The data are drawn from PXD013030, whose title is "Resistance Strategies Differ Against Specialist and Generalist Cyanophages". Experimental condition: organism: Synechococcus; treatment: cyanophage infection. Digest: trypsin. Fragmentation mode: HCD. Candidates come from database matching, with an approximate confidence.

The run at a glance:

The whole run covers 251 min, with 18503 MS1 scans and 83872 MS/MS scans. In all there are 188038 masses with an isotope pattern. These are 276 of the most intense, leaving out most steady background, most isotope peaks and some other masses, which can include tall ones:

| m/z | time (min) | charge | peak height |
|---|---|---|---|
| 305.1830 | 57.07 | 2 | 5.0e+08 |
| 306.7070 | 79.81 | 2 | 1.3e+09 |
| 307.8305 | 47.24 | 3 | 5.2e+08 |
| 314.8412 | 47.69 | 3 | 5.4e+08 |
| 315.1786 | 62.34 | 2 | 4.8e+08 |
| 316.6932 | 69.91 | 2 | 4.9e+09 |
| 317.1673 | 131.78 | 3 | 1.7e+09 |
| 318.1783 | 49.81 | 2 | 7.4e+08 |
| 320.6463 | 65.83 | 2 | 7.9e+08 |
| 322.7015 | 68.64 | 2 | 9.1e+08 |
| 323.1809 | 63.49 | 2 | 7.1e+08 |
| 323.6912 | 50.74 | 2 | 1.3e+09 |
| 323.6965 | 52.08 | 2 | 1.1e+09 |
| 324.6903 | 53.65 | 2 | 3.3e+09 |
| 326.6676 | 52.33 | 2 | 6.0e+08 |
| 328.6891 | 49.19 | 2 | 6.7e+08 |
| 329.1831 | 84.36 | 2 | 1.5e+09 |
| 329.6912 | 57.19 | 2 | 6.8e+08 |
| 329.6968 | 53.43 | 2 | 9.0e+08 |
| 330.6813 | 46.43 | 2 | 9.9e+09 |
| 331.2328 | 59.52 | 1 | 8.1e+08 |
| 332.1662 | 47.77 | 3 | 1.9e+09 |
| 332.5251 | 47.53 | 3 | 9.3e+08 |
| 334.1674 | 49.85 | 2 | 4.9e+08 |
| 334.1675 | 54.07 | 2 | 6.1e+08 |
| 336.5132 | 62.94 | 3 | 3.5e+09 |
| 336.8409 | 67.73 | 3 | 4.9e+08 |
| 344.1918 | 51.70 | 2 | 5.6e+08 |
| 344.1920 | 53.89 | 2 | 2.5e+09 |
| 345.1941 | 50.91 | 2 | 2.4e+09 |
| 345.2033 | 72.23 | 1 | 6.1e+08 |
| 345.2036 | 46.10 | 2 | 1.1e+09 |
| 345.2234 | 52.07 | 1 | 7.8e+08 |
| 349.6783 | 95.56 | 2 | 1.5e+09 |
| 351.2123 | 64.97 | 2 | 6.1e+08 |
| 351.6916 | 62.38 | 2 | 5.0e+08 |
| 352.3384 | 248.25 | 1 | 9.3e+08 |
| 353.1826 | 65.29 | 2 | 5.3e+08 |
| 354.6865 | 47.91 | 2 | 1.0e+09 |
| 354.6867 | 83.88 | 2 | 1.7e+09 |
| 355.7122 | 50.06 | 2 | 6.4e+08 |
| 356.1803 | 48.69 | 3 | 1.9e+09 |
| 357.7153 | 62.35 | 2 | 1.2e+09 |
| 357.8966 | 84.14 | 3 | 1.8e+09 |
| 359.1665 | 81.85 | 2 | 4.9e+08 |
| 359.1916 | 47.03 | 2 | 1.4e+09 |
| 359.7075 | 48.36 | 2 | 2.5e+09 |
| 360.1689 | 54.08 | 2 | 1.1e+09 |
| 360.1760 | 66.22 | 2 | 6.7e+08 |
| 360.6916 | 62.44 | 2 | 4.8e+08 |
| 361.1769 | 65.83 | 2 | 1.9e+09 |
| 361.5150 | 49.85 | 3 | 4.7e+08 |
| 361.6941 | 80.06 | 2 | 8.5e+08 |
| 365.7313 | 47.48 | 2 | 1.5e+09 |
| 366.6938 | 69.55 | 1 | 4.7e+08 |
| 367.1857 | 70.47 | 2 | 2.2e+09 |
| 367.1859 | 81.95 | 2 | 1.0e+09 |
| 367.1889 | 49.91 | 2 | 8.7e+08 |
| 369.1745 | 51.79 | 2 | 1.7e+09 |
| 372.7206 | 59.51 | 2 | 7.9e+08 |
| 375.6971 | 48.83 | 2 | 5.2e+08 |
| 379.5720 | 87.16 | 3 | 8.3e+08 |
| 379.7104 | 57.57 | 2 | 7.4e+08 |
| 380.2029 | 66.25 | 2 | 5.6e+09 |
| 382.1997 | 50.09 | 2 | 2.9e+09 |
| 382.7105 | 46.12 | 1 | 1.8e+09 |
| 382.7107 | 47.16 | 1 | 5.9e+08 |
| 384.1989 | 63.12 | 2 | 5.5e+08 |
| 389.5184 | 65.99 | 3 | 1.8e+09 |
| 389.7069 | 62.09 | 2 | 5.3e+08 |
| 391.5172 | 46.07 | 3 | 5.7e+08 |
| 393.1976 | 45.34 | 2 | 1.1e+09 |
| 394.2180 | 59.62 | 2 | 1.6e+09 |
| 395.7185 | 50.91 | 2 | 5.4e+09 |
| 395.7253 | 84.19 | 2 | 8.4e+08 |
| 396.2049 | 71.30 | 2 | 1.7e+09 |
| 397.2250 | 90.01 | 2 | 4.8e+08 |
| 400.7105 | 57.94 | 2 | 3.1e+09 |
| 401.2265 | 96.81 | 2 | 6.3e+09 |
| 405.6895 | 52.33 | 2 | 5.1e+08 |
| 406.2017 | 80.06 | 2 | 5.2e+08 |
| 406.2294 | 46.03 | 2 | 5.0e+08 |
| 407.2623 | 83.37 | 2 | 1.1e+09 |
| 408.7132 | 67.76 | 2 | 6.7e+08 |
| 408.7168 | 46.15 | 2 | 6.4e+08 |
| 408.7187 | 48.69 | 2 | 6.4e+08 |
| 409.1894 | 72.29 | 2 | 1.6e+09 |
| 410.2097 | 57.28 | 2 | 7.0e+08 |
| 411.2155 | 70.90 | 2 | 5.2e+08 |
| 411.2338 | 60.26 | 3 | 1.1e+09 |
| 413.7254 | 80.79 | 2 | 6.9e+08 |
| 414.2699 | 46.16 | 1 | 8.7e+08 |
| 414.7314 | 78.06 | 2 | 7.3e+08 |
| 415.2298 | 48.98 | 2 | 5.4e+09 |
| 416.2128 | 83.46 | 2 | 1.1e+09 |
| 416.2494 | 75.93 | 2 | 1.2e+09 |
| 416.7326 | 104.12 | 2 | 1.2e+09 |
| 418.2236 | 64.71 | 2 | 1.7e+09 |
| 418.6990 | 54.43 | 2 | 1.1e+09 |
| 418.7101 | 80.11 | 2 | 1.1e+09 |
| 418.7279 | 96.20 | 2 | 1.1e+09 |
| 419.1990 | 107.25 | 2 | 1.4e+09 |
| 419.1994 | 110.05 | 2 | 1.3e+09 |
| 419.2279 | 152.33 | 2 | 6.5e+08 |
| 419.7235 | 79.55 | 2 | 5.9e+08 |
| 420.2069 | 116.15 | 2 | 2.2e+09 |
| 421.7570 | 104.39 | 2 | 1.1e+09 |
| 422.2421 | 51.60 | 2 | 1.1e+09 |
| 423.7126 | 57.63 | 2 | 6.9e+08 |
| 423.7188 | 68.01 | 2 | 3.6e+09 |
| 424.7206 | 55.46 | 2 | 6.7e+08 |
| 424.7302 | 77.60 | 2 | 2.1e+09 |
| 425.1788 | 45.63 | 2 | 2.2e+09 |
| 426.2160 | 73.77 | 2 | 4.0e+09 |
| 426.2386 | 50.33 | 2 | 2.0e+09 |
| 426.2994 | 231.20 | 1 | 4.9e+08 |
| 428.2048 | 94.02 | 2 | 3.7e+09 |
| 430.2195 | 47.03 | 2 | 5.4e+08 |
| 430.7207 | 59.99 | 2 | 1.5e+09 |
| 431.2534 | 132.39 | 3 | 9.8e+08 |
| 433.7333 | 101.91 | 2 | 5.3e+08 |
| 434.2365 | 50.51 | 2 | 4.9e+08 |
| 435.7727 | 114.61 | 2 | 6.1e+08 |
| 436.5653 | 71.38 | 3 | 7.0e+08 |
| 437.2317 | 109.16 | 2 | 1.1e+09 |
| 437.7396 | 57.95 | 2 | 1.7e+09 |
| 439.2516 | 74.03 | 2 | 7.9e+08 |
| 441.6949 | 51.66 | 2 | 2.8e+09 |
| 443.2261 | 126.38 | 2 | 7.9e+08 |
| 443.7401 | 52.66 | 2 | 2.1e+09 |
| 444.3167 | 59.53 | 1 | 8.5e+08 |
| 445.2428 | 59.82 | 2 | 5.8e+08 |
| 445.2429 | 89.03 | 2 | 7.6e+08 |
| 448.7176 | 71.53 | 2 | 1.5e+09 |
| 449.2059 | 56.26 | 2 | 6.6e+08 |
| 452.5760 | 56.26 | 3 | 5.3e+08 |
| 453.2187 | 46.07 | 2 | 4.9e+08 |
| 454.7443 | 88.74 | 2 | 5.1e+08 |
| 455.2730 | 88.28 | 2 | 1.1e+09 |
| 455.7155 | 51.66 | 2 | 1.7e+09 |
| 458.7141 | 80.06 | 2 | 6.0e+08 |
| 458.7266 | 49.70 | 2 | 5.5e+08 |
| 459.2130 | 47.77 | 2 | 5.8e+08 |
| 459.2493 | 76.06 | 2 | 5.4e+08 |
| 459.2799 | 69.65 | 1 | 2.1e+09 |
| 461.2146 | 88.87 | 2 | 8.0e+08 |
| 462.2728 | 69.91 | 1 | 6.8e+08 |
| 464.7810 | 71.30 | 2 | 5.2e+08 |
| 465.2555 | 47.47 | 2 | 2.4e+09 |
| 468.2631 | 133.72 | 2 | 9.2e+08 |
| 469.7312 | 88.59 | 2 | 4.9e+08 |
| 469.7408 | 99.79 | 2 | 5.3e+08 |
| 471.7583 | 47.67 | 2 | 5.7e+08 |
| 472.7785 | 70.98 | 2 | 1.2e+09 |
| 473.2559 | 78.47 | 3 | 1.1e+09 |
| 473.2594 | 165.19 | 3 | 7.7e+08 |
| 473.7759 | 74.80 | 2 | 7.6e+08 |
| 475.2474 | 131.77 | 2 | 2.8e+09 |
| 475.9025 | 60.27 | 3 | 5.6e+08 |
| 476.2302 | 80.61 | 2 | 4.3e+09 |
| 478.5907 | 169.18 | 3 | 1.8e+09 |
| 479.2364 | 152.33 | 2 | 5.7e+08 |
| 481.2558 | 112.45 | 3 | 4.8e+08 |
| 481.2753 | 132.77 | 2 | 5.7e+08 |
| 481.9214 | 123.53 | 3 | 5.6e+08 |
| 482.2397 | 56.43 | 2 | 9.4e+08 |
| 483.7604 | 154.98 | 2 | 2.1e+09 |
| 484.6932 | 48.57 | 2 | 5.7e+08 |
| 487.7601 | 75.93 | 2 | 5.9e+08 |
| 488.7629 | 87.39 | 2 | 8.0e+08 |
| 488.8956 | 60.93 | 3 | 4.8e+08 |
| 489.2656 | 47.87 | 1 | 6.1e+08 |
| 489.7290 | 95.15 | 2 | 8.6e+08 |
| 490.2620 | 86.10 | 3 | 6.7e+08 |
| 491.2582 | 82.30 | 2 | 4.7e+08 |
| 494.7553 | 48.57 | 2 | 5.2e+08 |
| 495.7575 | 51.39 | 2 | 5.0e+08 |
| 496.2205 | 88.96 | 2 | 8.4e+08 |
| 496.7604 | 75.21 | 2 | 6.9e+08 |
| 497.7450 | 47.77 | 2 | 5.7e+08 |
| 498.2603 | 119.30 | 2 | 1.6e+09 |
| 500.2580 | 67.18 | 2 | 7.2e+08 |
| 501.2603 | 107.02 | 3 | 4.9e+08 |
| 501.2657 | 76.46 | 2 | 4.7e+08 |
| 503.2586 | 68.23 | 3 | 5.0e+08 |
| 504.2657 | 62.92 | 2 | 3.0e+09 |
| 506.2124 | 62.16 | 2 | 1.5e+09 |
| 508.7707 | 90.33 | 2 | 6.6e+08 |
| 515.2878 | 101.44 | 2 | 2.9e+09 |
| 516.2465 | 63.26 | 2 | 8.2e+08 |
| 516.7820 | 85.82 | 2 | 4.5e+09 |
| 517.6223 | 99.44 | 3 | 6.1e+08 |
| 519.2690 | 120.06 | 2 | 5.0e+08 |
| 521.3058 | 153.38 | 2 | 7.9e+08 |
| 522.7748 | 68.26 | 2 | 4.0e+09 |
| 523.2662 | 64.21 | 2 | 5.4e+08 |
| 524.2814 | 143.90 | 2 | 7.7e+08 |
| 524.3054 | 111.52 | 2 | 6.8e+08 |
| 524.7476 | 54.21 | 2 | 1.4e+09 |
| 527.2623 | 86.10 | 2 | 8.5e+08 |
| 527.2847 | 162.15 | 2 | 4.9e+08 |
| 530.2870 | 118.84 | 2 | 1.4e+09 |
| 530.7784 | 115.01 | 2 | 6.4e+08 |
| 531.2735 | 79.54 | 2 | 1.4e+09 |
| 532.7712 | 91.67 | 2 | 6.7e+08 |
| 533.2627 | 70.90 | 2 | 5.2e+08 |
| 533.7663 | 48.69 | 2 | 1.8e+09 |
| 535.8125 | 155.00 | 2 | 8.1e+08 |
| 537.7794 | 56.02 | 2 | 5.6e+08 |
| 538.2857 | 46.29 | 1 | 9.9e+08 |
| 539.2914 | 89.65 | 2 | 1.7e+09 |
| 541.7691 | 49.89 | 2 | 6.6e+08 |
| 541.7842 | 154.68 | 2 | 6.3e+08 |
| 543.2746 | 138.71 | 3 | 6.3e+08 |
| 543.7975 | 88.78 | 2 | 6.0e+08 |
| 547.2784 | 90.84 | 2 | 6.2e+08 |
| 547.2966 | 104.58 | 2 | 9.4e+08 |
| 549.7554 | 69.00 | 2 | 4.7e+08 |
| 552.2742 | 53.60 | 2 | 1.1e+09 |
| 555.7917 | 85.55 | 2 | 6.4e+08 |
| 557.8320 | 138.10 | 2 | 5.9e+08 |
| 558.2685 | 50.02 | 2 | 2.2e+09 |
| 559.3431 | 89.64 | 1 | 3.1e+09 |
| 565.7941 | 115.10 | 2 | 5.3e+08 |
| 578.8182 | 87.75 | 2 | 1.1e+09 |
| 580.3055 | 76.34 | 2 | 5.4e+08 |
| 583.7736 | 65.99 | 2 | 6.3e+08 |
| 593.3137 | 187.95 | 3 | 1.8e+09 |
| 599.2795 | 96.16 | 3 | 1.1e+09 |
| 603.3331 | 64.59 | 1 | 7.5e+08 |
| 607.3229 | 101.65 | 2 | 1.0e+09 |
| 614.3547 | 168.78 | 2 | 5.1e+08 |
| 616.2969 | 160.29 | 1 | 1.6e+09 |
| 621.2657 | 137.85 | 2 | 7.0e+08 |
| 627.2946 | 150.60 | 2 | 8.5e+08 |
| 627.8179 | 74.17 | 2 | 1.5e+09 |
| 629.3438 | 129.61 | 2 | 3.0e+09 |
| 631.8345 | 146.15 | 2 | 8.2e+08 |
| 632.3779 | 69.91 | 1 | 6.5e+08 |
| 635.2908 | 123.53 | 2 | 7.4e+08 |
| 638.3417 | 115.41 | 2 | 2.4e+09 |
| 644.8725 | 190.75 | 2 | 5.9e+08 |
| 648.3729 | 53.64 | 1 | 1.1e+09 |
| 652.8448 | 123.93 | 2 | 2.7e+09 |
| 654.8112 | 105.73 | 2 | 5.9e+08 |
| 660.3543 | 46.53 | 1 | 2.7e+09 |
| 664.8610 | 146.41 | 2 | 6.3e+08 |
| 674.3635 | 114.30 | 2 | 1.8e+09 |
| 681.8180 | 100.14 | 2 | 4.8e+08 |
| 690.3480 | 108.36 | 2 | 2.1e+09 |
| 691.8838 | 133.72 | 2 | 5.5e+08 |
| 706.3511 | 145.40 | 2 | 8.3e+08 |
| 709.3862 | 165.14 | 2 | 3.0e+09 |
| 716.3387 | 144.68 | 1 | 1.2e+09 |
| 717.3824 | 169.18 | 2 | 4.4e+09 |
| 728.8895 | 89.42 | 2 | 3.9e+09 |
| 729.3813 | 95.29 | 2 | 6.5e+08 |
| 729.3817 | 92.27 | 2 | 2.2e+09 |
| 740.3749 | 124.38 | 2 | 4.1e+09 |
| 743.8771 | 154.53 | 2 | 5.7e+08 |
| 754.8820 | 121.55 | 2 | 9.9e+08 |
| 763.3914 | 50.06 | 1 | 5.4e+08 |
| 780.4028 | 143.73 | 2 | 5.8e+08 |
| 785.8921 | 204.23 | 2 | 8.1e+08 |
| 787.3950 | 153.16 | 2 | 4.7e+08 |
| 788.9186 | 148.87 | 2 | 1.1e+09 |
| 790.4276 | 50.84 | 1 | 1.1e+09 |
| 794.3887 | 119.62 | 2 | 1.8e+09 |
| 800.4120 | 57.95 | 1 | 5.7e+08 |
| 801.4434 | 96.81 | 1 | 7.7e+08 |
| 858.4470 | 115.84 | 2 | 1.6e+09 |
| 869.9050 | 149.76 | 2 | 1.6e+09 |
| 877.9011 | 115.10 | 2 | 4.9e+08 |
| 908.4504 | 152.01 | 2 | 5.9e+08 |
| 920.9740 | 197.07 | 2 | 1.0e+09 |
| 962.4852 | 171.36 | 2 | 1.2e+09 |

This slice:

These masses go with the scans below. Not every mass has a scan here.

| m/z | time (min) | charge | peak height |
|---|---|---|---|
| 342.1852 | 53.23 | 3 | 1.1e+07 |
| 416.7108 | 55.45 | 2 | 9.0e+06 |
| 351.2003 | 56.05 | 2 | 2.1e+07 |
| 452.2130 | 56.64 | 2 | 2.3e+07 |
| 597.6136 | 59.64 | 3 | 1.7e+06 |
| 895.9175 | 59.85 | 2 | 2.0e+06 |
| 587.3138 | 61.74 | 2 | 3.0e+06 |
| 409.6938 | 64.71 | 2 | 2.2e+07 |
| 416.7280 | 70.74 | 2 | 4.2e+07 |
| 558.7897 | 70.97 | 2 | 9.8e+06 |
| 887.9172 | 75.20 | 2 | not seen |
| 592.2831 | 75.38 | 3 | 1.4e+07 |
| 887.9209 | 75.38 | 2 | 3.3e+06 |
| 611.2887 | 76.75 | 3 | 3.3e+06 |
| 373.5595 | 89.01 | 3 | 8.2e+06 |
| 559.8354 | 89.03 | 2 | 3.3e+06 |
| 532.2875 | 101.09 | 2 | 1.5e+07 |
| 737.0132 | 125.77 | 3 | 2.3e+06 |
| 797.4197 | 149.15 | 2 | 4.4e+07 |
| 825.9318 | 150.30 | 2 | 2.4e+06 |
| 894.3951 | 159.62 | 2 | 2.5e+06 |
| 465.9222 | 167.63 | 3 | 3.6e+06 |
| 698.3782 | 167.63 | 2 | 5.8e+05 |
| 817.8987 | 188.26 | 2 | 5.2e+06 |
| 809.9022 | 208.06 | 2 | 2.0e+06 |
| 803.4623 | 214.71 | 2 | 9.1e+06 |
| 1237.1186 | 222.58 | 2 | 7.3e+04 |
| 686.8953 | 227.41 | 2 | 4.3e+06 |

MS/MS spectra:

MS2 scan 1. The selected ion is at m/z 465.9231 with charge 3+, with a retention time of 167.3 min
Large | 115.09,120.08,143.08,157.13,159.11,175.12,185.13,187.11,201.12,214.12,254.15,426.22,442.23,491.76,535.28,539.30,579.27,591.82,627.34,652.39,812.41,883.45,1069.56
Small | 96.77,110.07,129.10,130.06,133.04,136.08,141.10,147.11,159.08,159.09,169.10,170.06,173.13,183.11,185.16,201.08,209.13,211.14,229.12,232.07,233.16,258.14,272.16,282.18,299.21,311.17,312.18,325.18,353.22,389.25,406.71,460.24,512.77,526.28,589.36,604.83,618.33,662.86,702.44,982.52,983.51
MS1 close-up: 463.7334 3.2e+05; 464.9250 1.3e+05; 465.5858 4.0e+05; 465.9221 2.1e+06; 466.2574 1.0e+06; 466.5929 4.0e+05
Labelled peaks: 175.12 is y1, 312.18 is y2, 426.22 is y3, 539.30 is y4, 652.39 is y5, 812.41 is y6, 406.71 is y6^2, 883.45 is y7, 442.23 is y7^2, 982.52 is y8, 491.76 is y8^2, 1069.56 is y9, 535.28 is y9^2, 591.82 is y10^2, 627.34 is y11^2, 662.86 is y12^2, 143.08 is b2, 214.12 is b3, 526.28 is y9-18^2, 618.33 is y11-18^2, 115.09 is a2, 460.24 is precursor-17^3, 157.13 is internal-AL-28, 159.11 is internal-SV-28, 169.10 is internal-SV-18, 173.13 is internal-LS-28, 183.11 is internal-LS-18, 185.13 is internal-AL, 187.11 is internal-SV, 201.12 is internal-LS, 232.07 is internal-AC(+57.02), 254.15 is internal-ALS-18, 258.14 is internal-SVA, 272.16 is internal-ALS, 110.07 is immonium H, 133.04 is immonium C(cam)
Putative IDs:
1. AAALSVAC(+57.02)LLNHR, 99%

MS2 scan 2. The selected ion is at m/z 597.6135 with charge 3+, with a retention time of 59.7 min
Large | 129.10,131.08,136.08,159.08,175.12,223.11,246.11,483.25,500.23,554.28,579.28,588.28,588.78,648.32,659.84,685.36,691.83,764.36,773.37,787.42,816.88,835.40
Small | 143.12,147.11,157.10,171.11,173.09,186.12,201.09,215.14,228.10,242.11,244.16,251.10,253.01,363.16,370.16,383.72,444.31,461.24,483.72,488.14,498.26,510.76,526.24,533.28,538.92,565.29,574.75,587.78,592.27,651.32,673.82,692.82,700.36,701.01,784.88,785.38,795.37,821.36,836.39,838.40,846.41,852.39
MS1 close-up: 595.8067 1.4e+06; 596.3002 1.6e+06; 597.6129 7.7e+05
Labelled peaks: 175.12 is y1, 764.36 is y7, 835.40 is y8, 510.76 is y9^2, 554.28 is y10^2, 648.32 is y12^2, 691.83 is y13^2, 773.37 is y14^2, 816.88 is y15^2, 852.39 is y16^2, 159.08 is b2, 246.11 is b3, 659.84 is y13-64^2, 784.88 is y15-64^2, 228.10 is b3-18, 131.08 is a2, 143.12 is internal-VA-28, 171.11 is internal-VA, 223.11 is internal-SY-28, 251.10 is internal-SY, 136.08 is immonium Y
Putative IDs:
1. SASYSTSSK(+57.02)AGM(+15.99)NTVAR, 90%

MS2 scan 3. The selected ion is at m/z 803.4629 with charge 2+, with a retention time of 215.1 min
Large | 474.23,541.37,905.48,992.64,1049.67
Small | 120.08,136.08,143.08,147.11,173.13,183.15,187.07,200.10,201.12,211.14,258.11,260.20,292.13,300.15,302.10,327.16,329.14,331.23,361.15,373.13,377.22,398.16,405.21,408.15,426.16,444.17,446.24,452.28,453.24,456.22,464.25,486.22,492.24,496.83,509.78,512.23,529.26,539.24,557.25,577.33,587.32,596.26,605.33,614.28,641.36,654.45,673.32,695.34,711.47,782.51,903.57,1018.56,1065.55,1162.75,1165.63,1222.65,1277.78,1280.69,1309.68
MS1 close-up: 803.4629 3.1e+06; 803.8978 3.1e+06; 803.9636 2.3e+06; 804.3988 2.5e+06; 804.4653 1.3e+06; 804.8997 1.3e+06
Labelled peaks: 147.11 is y1, 260.20 is y2, 331.23 is y3, 541.37 is y5, 654.45 is y6, 711.47 is y7, 782.51 is y8, 992.64 is y10, 496.83 is y10^2, 1049.67 is y11, 1162.75 is y12, 1277.78 is y13, 143.08 is b2, 200.10 is b3, 329.14 is b4, 444.17 is b5, 557.25 is b6, 614.28 is b7, 1065.55 is b12, 426.16 is b5-18, 539.24 is b6-18, 596.26 is b7-18, 529.26 is a6, 183.15 is internal-PL-28, 187.07 is internal-GE, 211.14 is internal-PL, 258.11 is internal-AGE, 302.10 is internal-GED, 373.13 is internal-AGED, 452.28 is internal-PLAGL
Putative IDs:
1. AAGEDLGPLAGLPLAIK, 99%

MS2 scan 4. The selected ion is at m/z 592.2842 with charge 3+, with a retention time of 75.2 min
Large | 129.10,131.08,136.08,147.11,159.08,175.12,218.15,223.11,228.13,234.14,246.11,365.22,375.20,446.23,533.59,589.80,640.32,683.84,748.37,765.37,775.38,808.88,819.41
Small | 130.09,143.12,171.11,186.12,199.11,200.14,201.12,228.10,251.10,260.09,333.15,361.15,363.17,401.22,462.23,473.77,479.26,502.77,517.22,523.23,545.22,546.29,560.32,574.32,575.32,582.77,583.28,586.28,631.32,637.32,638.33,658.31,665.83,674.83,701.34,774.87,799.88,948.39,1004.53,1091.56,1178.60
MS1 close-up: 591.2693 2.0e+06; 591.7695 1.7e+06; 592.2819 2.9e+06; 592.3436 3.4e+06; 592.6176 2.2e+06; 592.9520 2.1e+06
Compared with scan 2, this peptide measures about 15.99 Da lighter. The peaks in common include scan 2's b2, b3 and y1. Moved by the same mass, divided by the ion's charge: scan 2's y7 to 748.37, y8 to 819.41, y9^2 to 502.77, y12^2 to 640.32, y13^2 to 683.84.
Labelled peaks: 175.12 is y1, 560.32 is y5, 748.37 is y7, 819.41 is y8, 1004.53 is y9, 502.77 is y9^2, 1091.56 is y10, 1178.60 is y11, 589.80 is y11^2, 640.32 is y12^2, 683.84 is y13^2, 765.37 is y14^2, 808.88 is y15^2, 159.08 is b2, 246.11 is b3, 631.32 is y12-18^2, 674.83 is y13-18^2, 799.88 is y15-18^2, 228.10 is b3-18, 131.08 is a2, 586.28 is precursor-18^3, 143.12 is internal-VA-28, 171.11 is internal-VA, 201.12 is internal-TV, 223.11 is internal-SY-28, 251.10 is internal-SY, 136.08 is immonium Y
Putative IDs:
1. SASYSTSSK(+57.02)AGMNTVAR, 90%

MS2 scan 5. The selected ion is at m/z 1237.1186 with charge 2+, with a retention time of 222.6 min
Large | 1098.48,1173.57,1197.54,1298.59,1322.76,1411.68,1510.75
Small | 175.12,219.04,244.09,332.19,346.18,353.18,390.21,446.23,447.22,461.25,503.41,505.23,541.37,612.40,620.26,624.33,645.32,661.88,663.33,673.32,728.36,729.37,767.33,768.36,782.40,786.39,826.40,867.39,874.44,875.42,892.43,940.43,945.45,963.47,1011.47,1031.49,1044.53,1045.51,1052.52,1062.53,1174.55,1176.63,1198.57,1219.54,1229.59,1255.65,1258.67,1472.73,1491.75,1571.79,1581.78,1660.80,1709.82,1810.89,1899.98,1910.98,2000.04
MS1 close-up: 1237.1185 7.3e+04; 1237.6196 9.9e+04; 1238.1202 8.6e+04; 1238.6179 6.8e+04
Labelled peaks: 175.12 is y1, 390.21 is y3, 505.23 is y4, 620.26 is y5, 767.33 is y6, 1098.48 is y9, 1197.54 is y10, 1298.59 is y11, 1411.68 is y12, 1510.75 is y13, 1581.78 is y14, 1810.89 is y16, 663.33 is b6, 892.43 is b8, 963.47 is b9, 1062.53 is b10, 645.32 is b6-18, 945.45 is b9-18, 1044.53 is b10-18, 1045.51 is b10-17
Putative IDs:
1. YLGETVTQAVITVPAYFN(+0.98)DSQR, 99%

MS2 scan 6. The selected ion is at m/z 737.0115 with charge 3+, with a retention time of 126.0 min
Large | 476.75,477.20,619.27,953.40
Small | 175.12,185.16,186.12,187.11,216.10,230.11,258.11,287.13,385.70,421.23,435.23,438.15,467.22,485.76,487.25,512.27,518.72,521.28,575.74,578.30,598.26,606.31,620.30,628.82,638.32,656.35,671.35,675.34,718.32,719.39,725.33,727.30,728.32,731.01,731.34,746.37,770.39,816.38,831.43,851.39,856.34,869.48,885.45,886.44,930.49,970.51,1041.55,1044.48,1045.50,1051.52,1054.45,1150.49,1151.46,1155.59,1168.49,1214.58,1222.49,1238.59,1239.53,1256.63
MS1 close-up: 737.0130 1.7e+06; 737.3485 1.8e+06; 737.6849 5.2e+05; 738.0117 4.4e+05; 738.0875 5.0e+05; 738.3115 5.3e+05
Labelled peaks: 175.12 is y1, 467.22 is y3, 598.26 is y4, 727.30 is y5, 856.34 is y6, 953.40 is y7, 477.20 is y7^2, 1054.45 is y8, 1168.49 is y9, 1239.53 is y10, 186.12 is b1, 656.35 is b5, 770.39 is b6, 385.70 is b6^2, 435.23 is b7^2, 970.51 is b8, 485.76 is b8^2, 1041.55 is b9, 521.28 is b9^2, 1155.59 is b10, 578.30 is b10^2, 1256.63 is b11, 628.82 is b11^2, 287.13 is y2-17, 518.72 is y8-18^2, 1150.49 is y9-18, 1151.46 is y9-17, 575.74 is y9-18^2, 1222.49 is y10-17, 476.75 is b8-18^2, 512.27 is b9-18^2, 731.01 is precursor-18^3, 731.34 is precursor-17^3, 216.10 is internal-NT
Putative IDs:
1. (+57.02)-KGHYLNVTANTPEEMYER, 70%

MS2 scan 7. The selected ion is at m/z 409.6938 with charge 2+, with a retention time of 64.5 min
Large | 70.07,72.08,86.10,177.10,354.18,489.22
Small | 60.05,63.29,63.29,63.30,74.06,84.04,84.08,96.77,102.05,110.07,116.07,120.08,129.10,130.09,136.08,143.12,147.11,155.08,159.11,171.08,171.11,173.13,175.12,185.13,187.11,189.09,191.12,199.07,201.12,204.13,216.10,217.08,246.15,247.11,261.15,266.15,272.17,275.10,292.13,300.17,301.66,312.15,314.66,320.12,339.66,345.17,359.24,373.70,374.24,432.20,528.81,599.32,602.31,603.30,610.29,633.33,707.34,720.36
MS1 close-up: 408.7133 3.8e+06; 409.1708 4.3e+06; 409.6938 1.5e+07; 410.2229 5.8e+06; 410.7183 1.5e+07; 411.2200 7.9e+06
Labelled peaks: 116.07 is y1, 272.17 is y2, 432.20 is y3, 489.22 is y4, 602.31 is y5, 301.66 is y5^2, 345.17 is y6^2, 217.08 is b2, 199.07 is b2-18, 312.15 is b3-18, 102.05 is a1, 189.09 is a2, 60.05 is immonium S, 70.07 is immonium P, 84.04 is immonium E-18, 86.10 is immonium L/I
Putative IDs:
1. ESLGC(+57.02)RP, 99%

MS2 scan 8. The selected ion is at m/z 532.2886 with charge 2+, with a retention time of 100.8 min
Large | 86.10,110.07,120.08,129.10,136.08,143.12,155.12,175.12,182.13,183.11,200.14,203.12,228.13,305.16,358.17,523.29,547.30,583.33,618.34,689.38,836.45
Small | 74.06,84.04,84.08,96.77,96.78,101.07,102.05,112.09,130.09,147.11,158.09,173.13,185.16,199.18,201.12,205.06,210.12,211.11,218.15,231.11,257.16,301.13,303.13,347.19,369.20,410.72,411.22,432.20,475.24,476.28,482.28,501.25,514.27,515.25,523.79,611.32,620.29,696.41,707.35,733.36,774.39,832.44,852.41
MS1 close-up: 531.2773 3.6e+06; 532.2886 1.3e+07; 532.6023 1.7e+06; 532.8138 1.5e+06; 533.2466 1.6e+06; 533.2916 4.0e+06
Labelled peaks: 147.11 is y1, 218.15 is y2, 347.19 is y3, 547.30 is y5, 618.34 is y6, 689.38 is y7, 836.45 is y8, 228.13 is b2, 129.10 is y1-18, 130.09 is y1-17, 201.12 is y2-17, 210.12 is b2-18, 211.11 is b2-17, 358.17 is b3-17, 101.07 is a1, 200.14 is a2, 523.29 is precursor-18^2, 74.06 is immonium T, 84.04 is immonium E-18, 84.08 is immonium K-17, 102.05 is immonium E, 120.08 is immonium F
Putative IDs:
1. QVFAATVEAK, 90%

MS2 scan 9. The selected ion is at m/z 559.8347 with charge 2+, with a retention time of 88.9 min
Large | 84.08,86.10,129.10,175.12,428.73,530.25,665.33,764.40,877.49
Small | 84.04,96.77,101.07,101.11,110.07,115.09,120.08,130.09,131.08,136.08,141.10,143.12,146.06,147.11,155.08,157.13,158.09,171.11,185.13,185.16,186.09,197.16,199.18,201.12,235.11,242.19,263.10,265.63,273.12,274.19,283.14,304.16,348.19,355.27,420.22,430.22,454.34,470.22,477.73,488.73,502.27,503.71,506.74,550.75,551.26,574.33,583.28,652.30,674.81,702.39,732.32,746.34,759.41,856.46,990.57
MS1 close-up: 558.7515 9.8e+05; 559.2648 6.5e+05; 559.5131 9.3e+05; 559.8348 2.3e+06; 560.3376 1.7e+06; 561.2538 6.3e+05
Labelled peaks: 175.12 is y1, 502.27 is y5, 665.33 is y6, 764.40 is y7, 877.49 is y8, 990.57 is y9, 242.19 is b2, 355.27 is b3, 454.34 is b4, 158.09 is y1-17, 101.11 is a1, 84.04 is immonium Q-17, 84.08 is immonium K-17, 86.10 is immonium L/I, 101.07 is immonium Q, 136.08 is immonium Y
Putative IDs:
1. KLLVYGAQAR, 99%

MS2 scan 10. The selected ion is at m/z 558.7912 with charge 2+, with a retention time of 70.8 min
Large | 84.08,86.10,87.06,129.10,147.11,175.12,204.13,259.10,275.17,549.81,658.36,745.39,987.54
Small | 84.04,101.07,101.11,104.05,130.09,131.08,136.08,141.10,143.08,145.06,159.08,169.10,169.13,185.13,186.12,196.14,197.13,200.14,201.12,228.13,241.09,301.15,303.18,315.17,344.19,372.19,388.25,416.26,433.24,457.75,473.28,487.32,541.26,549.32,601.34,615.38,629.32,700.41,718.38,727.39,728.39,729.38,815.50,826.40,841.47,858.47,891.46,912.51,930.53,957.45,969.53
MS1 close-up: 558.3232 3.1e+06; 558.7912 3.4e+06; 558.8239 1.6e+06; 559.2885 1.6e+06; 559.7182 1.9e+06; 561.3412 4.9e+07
Labelled peaks: 175.12 is y1, 303.18 is y2, 416.26 is y3, 601.34 is y5, 658.36 is y6, 745.39 is y7, 858.47 is y8, 145.06 is b2, 259.10 is b3, 372.19 is b4, 727.39 is y7-18, 241.09 is b3-18, 344.19 is a4, 315.17 is internal-SNL, 84.04 is immonium Q-17, 86.10 is immonium L/I, 87.06 is immonium N, 101.07 is immonium Q
Putative IDs:
1. GSNLSGGQLQR, 99%
Further peaks fit a co-eluting peptide: KGDTVQVIAGK (2+), giving 147.11 is y1, 186.12 is b2, 204.13 is y2, 275.17 is y3, 301.15 is b3, 388.25 is y4, 487.32 is y5, 615.38 is y6, 629.32 is b6, 728.39 is b7, 815.50 is y8, 841.47 is b8, 912.51 is b9, 930.53 is y9, 987.54 is y10

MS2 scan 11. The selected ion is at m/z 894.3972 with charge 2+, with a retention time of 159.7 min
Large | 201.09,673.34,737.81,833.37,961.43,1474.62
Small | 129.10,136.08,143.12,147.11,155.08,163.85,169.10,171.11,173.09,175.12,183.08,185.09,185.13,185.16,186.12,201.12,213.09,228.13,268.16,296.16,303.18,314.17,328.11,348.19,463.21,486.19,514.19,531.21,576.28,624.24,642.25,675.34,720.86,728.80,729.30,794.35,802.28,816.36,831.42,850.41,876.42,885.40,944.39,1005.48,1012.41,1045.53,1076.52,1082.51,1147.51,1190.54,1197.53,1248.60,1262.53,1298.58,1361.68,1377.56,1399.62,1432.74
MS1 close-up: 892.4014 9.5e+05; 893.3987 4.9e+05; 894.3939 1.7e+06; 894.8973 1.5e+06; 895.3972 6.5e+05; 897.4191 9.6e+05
Labelled peaks: 175.12 is y1, 303.18 is y3, 463.21 is y4, 576.28 is y5, 673.34 is y6, 833.37 is y7, 961.43 is y8, 1147.51 is y9, 1262.53 is y10, 1377.56 is y11, 1474.62 is y12, 737.81 is y12^2, 794.35 is y13^2, 201.09 is b2, 314.17 is b3, 728.80 is y12-18^2, 729.30 is y12-17^2, 183.08 is b2-18, 296.16 is b3-18, 173.09 is a2, 185.09 is internal-PD-28, 185.13 is internal-AI, 213.09 is internal-PD, 328.11 is internal-PDD, 514.19 is internal-PDDW, 642.25 is internal-PDDWQ, 802.28 is internal-PDDWQC(+57.02)
Putative IDs:
1. EAIPDDWQC(+57.02)PIC(+57.02)GAR, 99%

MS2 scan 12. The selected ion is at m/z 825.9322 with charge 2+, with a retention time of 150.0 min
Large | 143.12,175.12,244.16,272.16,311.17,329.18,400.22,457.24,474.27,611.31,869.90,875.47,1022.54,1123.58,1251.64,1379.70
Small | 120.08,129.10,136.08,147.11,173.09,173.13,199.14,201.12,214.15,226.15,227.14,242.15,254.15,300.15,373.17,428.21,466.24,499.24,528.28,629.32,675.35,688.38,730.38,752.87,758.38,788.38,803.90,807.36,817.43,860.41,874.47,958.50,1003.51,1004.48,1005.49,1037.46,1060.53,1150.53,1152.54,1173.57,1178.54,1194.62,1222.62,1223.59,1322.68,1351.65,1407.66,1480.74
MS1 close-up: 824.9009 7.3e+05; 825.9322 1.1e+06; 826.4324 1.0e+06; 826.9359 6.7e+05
Labelled peaks: 175.12 is y1, 466.24 is y3, 875.47 is y7, 1022.54 is y8, 1123.58 is y9, 1194.62 is y10, 1251.64 is y11, 1322.68 is y12, 1379.70 is y13, 1480.74 is y14, 272.16 is b2, 329.18 is b3, 400.22 is b4, 457.24 is b5, 528.28 is b6, 629.32 is b7, 254.15 is b2-18, 311.17 is b3-18, 611.31 is b7-18, 758.38 is b8-18, 143.12 is a1, 244.16 is a2, 173.09 is internal-AT, 214.15 is internal-QI-28, 242.15 is internal-QI, 120.08 is immonium F, 136.08 is immonium Y
Putative IDs:
1. (+57.02)-ITGAGATFPAQIYQR, 80%

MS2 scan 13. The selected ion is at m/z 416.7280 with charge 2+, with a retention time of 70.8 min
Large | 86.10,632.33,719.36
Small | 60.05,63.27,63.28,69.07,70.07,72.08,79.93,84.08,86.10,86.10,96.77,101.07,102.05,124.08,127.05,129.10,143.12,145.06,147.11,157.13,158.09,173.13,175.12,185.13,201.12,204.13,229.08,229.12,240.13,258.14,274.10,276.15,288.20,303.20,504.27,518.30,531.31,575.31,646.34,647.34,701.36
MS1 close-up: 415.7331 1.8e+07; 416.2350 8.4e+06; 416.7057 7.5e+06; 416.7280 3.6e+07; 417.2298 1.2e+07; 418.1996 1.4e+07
Labelled peaks: 175.12 is y1, 288.20 is y2, 504.27 is y4, 575.31 is y5, 632.33 is y6, 719.36 is y7, 201.12 is b2, 258.14 is b3, 158.09 is y1-17, 701.36 is y7-18, 240.13 is b3-18, 173.13 is a2, 127.05 is internal-SG-18, 145.06 is internal-SG, 60.05 is immonium S, 86.10 is immonium L/I, 102.05 is immonium E
Putative IDs:
1. ISGASELR, 99%

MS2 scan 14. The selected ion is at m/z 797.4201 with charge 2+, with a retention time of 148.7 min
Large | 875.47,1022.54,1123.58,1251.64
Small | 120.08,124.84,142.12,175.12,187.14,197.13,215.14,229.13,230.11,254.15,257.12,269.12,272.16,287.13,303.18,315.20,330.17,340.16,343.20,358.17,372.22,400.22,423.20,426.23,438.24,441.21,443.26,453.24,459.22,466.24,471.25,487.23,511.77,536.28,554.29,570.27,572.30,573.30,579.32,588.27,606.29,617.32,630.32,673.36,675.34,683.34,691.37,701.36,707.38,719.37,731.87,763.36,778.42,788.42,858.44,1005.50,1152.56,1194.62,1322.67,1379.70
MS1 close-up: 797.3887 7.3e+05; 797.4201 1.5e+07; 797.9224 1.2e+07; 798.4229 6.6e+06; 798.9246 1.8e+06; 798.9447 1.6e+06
Labelled peaks: 175.12 is y1, 303.18 is y2, 466.24 is y3, 579.32 is y4, 707.38 is y5, 778.42 is y6, 875.47 is y7, 438.24 is y7^2, 1022.54 is y8, 511.77 is y8^2, 1123.58 is y9, 1194.62 is y10, 1251.64 is y11, 1322.67 is y12, 1379.70 is y13, 215.14 is b2, 272.16 is b3, 343.20 is b4, 400.22 is b5, 471.25 is b6, 572.30 is b7, 719.37 is b8, 858.44 is y7-17, 617.32 is y11-18^2, 731.87 is y14-18^2, 197.13 is b2-18, 254.15 is b3-18, 453.24 is b6-18, 554.29 is b7-18, 701.36 is b8-18, 187.14 is a2, 315.20 is a4, 372.22 is a5, 443.26 is a6, 691.37 is a8, 788.42 is precursor-18^2, 230.11 is internal-TGA, 257.12 is internal-GAGA, 287.13 is internal-TGAG, 573.30 is internal-PAQIY, 120.08 is immonium F
Putative IDs:
1. ITGAGATFPAQIYQR, 99%

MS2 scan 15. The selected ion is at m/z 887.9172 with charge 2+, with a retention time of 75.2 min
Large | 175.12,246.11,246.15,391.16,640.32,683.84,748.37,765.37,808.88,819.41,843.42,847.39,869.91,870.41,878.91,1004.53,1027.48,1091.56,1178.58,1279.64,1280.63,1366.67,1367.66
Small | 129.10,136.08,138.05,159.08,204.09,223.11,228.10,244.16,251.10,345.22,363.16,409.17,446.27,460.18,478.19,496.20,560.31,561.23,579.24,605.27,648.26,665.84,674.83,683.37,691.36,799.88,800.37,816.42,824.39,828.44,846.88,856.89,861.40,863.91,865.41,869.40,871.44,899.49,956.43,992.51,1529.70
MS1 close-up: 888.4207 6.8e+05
The same neutral mass as scan 4, in a different charge state and at about the same time. Recurring here: scan 4's y8, y9, y10, y11, y12^2, y13^2, y14^2 and y15^2.
Labelled peaks: 175.12 is y1, 246.15 is y2, 345.22 is y3, 446.27 is y4, 560.31 is y5, 691.36 is y6, 748.37 is y7, 819.41 is y8, 1004.53 is y9, 1091.56 is y10, 1178.58 is y11, 1279.64 is y12, 640.32 is y12^2, 1366.67 is y13, 683.84 is y13^2, 765.37 is y14^2, 808.88 is y15^2, 159.08 is b2, 246.11 is b3, 409.17 is b4, 496.20 is b5, 956.43 is b9, 674.83 is y13-18^2, 799.88 is y15-18^2, 800.37 is y15-17^2, 228.10 is b3-18, 391.16 is b4-18, 478.19 is b5-18, 579.24 is b6-18, 878.91 is precursor-18^2, 223.11 is internal-SY-28, 251.10 is internal-SY, 136.08 is immonium Y
Putative IDs:
1. SASYSTSSK(+57.02)AGMNTVAR, 90%

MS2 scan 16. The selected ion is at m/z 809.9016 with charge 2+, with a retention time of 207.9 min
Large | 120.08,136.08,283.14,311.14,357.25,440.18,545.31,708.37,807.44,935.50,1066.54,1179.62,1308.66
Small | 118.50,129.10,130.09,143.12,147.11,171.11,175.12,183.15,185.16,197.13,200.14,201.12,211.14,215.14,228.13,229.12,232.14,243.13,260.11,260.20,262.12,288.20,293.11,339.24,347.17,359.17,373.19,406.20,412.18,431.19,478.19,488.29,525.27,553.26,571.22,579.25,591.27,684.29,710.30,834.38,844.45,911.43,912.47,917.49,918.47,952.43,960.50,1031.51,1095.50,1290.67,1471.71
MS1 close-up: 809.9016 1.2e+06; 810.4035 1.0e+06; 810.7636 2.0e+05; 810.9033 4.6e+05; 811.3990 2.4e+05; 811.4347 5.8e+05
Labelled peaks: 147.11 is y1, 260.20 is y2, 357.25 is y3, 488.29 is y4, 545.31 is y5, 708.37 is y6, 807.44 is y7, 935.50 is y8, 1066.54 is y9, 1179.62 is y10, 1308.66 is y11, 311.14 is b2, 440.18 is b3, 553.26 is b4, 911.43 is b7, 129.10 is y1-18, 130.09 is y1-17, 339.24 is y3-18, 918.47 is y8-17, 283.14 is a2, 412.18 is a3, 525.27 is a4, 183.15 is internal-PL-28, 200.14 is internal-QV-28, 211.14 is internal-PL, 215.14 is internal-EI-28, 228.13 is internal-QV, 243.13 is internal-EI, 260.11 is internal-MQ, 293.11 is internal-YE, 359.17 is internal-MQV, 373.19 is internal-IMQ, 406.20 is internal-YEI, 120.08 is immonium F, 136.08 is immonium Y
Putative IDs:
1. FYEIMQVYGMPLK, 99%

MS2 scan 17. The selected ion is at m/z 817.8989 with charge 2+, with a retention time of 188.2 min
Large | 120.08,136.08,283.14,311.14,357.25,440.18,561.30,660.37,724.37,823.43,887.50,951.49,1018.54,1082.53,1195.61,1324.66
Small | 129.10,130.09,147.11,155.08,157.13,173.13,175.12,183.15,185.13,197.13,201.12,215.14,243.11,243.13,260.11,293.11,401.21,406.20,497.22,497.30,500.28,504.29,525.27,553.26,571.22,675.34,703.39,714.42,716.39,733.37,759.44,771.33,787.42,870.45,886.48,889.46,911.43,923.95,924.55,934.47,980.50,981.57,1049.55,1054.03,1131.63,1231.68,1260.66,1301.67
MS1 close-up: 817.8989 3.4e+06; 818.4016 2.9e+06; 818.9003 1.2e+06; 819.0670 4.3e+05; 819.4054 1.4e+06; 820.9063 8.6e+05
Against scan 16, the neutral mass is about 15.99 Da heavier. Shared peaks include that scan's b2, b3, b4, b7, y1 and y3. Shifted by that mass: scan 16's y4 to 504.29, y5 to 561.30, y6 to 724.37, y7 to 823.43, y8 to 951.49.
Labelled peaks: 147.11 is y1, 357.25 is y3, 504.29 is y4, 561.30 is y5, 724.37 is y6, 823.43 is y7, 951.49 is y8, 1082.53 is y9, 1195.61 is y10, 1324.66 is y11, 311.14 is b2, 440.18 is b3, 553.26 is b4, 911.43 is b7, 129.10 is y1-18, 130.09 is y1-17, 497.30 is y5-64, 660.37 is y6-64, 759.44 is y7-64, 887.50 is y8-64, 934.47 is y8-17, 1018.54 is y9-64, 1260.66 is y11-64, 283.14 is a2, 525.27 is a4, 215.14 is internal-EI-28, 243.13 is internal-EI, 260.11 is internal-MQ, 293.11 is internal-YE, 406.20 is internal-YEI, 120.08 is immonium F, 136.08 is immonium Y
Putative IDs:
1. FYEIMQVYGM(+15.99)PLK, 99%

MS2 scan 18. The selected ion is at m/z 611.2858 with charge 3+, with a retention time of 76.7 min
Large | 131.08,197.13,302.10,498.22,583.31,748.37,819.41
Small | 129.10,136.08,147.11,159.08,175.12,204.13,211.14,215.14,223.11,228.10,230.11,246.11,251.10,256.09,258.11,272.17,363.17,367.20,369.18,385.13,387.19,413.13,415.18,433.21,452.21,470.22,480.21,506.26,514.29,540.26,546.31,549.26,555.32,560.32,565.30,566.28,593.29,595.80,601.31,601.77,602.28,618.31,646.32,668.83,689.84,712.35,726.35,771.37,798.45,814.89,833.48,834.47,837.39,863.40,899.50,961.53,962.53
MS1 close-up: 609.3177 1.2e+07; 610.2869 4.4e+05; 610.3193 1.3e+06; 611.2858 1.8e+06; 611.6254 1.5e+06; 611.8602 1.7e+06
Labelled peaks: none
Putative IDs: not identified

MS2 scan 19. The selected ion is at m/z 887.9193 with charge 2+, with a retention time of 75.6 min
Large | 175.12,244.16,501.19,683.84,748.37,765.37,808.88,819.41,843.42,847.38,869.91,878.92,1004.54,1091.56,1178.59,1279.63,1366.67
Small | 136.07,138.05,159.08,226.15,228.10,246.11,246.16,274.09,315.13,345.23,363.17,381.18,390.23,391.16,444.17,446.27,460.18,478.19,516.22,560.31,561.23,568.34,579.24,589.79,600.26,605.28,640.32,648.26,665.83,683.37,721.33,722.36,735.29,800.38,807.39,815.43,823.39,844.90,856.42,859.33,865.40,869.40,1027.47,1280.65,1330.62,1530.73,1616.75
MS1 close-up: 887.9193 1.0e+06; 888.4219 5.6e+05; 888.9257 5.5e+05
The same precursor as scan 15 and at about the same time. Recurring here: scan 15's y10, y11, y12, y12^2, y13, y13^2, y14^2 and y15^2.
Labelled peaks: 175.12 is y1, 246.16 is y2, 345.23 is y3, 446.27 is y4, 560.31 is y5, 748.37 is y7, 819.41 is y8, 1091.56 is y10, 1178.59 is y11, 589.79 is y11^2, 1279.63 is y12, 640.32 is y12^2, 1366.67 is y13, 683.84 is y13^2, 765.37 is y14^2, 1616.75 is y15, 808.88 is y15^2, 159.08 is b2, 246.11 is b3, 1027.47 is b10, 228.10 is b3-18, 391.16 is b4-18, 478.19 is b5-18, 579.24 is b6-18, 878.92 is precursor-18^2, 136.07 is immonium Y
Putative IDs:
1. SASYSTSSK(+57.02)AGMNTVAR, 75%

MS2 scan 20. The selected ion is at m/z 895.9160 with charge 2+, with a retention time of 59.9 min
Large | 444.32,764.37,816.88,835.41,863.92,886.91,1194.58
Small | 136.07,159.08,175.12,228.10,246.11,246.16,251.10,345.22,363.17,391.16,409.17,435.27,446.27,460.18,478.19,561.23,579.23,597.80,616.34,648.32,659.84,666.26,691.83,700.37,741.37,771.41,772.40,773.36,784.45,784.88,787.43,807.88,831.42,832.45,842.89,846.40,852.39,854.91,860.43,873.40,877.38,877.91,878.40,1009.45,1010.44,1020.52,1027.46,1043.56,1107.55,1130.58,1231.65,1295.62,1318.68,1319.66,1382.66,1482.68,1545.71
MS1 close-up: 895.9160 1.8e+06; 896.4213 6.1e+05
Same neutral mass as scan 2, in a different charge state and at about the same time. Recurring here: scan 2's y1, y7, y8, y12^2, y13^2, y14^2, y15^2 and y16^2.
Labelled peaks: 175.12 is y1, 246.16 is y2, 345.22 is y3, 446.27 is y4, 764.37 is y7, 835.41 is y8, 1020.52 is y9, 1107.55 is y10, 1194.58 is y11, 597.80 is y11^2, 1295.62 is y12, 648.32 is y12^2, 1382.66 is y13, 691.83 is y13^2, 1545.71 is y14, 773.36 is y14^2, 816.88 is y15^2, 852.39 is y16^2, 159.08 is b2, 246.11 is b3, 409.17 is b4, 1027.46 is b10, 700.37 is y7-64, 771.41 is y8-64, 1043.56 is y10-64, 1130.58 is y11-64, 659.84 is y13-64^2, 741.37 is y14-64^2, 784.88 is y15-64^2, 807.88 is y15-18^2, 228.10 is b3-18, 391.16 is b4-18, 478.19 is b5-18, 579.23 is b6-18, 666.26 is b7-18, 1009.45 is b10-18, 1010.44 is b10-17, 863.92 is precursor-64^2, 886.91 is precursor-18^2, 251.10 is internal-SY, 136.07 is immonium Y
Putative IDs:
1. SASYSTSSK(+57.02)AGM(+15.99)NTVAR, 90%

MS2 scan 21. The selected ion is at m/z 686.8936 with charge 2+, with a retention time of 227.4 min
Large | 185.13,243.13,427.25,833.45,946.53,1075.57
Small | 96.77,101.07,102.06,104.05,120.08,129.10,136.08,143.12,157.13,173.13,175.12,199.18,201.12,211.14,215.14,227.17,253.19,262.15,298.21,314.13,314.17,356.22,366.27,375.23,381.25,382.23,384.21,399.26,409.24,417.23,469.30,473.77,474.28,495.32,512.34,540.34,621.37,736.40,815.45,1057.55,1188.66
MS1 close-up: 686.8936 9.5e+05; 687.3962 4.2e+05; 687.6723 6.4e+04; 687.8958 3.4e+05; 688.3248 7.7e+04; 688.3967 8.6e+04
Labelled peaks: 175.12 is y1, 262.15 is y2, 375.23 is y3, 621.37 is y5, 736.40 is y6, 833.45 is y7, 417.23 is y7^2, 946.53 is y8, 473.77 is y8^2, 1075.57 is y9, 1188.66 is y10, 185.13 is b2, 298.21 is b3, 427.25 is b4, 540.34 is b5, 1057.55 is y9-18, 409.24 is b4-18, 157.13 is a2, 399.26 is a4, 512.34 is a5, 173.13 is internal-LS-28, 199.18 is internal-LL-28, 201.12 is internal-LS, 211.14 is internal-LP, 215.14 is internal-LE-28, 227.17 is internal-LL, 243.13 is internal-LE, 356.22 is internal-LLE, 469.30 is internal-LLEL, 102.06 is immonium E, 120.08 is immonium F
Putative IDs:
1. ALLELPDFVLSR, 99%

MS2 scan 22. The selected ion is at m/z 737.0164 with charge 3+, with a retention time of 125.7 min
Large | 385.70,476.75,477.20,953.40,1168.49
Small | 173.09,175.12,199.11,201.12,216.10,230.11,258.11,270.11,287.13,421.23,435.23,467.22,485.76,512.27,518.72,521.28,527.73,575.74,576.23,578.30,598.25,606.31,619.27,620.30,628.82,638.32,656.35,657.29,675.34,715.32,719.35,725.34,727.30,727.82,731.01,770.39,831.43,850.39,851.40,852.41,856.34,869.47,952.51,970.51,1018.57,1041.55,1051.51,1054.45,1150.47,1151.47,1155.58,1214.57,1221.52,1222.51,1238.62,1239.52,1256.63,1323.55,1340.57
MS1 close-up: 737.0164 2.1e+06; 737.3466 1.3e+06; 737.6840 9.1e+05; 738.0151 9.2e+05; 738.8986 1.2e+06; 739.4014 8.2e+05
Labelled peaks: 175.12 is y1, 467.22 is y3, 727.30 is y5, 856.34 is y6, 953.40 is y7, 477.20 is y7^2, 1054.45 is y8, 527.73 is y8^2, 1168.49 is y9, 1239.52 is y10, 1340.57 is y11, 656.35 is b5, 770.39 is b6, 385.70 is b6^2, 435.23 is b7^2, 970.51 is b8, 485.76 is b8^2, 1041.55 is b9, 521.28 is b9^2, 1155.58 is b10, 578.30 is b10^2, 1256.63 is b11, 628.82 is b11^2, 287.13 is y2-17, 518.72 is y8-18^2, 1150.47 is y9-18, 1151.47 is y9-17, 575.74 is y9-18^2, 576.23 is y9-17^2, 1221.52 is y10-18, 1323.55 is y11-17, 476.75 is b8-18^2, 512.27 is b9-18^2, 1238.62 is b11-18, 731.01 is precursor-18^3, 173.09 is internal-TA, 199.11 is internal-TP, 201.12 is internal-VT, 216.10 is internal-NT, 1222.51 is y10-18 13C
Putative IDs:
1. (+57.02)-KGHYLNVTANTPEEMYER, 65%

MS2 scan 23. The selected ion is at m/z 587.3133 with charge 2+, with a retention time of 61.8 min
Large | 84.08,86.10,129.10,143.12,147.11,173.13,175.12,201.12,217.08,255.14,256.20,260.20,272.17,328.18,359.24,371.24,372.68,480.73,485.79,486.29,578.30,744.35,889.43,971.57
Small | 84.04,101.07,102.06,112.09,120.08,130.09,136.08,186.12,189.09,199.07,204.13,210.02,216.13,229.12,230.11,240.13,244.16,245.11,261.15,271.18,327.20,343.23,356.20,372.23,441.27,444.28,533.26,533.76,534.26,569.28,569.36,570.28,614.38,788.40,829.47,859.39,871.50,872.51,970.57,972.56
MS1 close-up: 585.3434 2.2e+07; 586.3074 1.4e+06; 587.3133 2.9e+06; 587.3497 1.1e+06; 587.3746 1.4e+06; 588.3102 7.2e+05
Labelled peaks: 147.11 is y1, 343.23 is y3, 444.28 is y4, 614.38 is y6, 829.47 is y8, 217.08 is b2, 129.10 is y1-18, 130.09 is y1-17, 199.07 is b2-18, 189.09 is a2, 578.30 is precursor-18^2, 84.04 is immonium E-18, 84.08 is immonium K-17, 101.07 is immonium Q, 102.06 is immonium E
Putative IDs:
1. SEQSQAVTPVK, 80%

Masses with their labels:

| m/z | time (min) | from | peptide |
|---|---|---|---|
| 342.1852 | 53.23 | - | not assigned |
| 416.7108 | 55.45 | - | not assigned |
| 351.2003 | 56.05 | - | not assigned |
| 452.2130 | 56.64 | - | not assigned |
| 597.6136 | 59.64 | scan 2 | SASYSTSSK(+57.02)AGM(+15.99)NTVAR |
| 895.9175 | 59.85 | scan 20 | SASYSTSSK(+57.02)AGM(+15.99)NTVAR |
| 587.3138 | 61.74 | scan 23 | SEQSQAVTPVK (uncertain) |
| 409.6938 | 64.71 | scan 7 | ESLGC(+57.02)RP |
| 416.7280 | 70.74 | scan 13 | ISGASELR |
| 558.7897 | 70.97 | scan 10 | GSNLSGGQLQR |
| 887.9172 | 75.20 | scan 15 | SASYSTSSK(+57.02)AGMNTVAR |
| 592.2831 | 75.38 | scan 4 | SASYSTSSK(+57.02)AGMNTVAR |
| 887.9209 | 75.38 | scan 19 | SASYSTSSK(+57.02)AGMNTVAR (uncertain) |
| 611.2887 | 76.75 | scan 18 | not assigned |
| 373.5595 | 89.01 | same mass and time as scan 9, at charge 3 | KLLVYGAQAR |
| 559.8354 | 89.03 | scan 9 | KLLVYGAQAR |
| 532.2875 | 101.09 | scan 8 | QVFAATVEAK |
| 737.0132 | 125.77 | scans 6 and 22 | (+57.02)-KGHYLNVTANTPEEMYER (uncertain) |
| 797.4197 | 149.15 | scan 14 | ITGAGATFPAQIYQR |
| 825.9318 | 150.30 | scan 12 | (+57.02)-ITGAGATFPAQIYQR (uncertain) |
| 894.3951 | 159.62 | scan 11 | EAIPDDWQC(+57.02)PIC(+57.02)GAR |
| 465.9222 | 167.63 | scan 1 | AAALSVAC(+57.02)LLNHR |
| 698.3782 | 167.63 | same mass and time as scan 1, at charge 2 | AAALSVAC(+57.02)LLNHR |
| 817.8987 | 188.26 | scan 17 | FYEIMQVYGM(+15.99)PLK |
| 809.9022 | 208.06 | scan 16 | FYEIMQVYGMPLK |
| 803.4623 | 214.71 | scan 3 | AAGEDLGPLAGLPLAIK |
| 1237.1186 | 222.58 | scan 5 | YLGETVTQAVITVPAYFN(+0.98)DSQR |
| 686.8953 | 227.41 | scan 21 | ALLELPDFVLSR |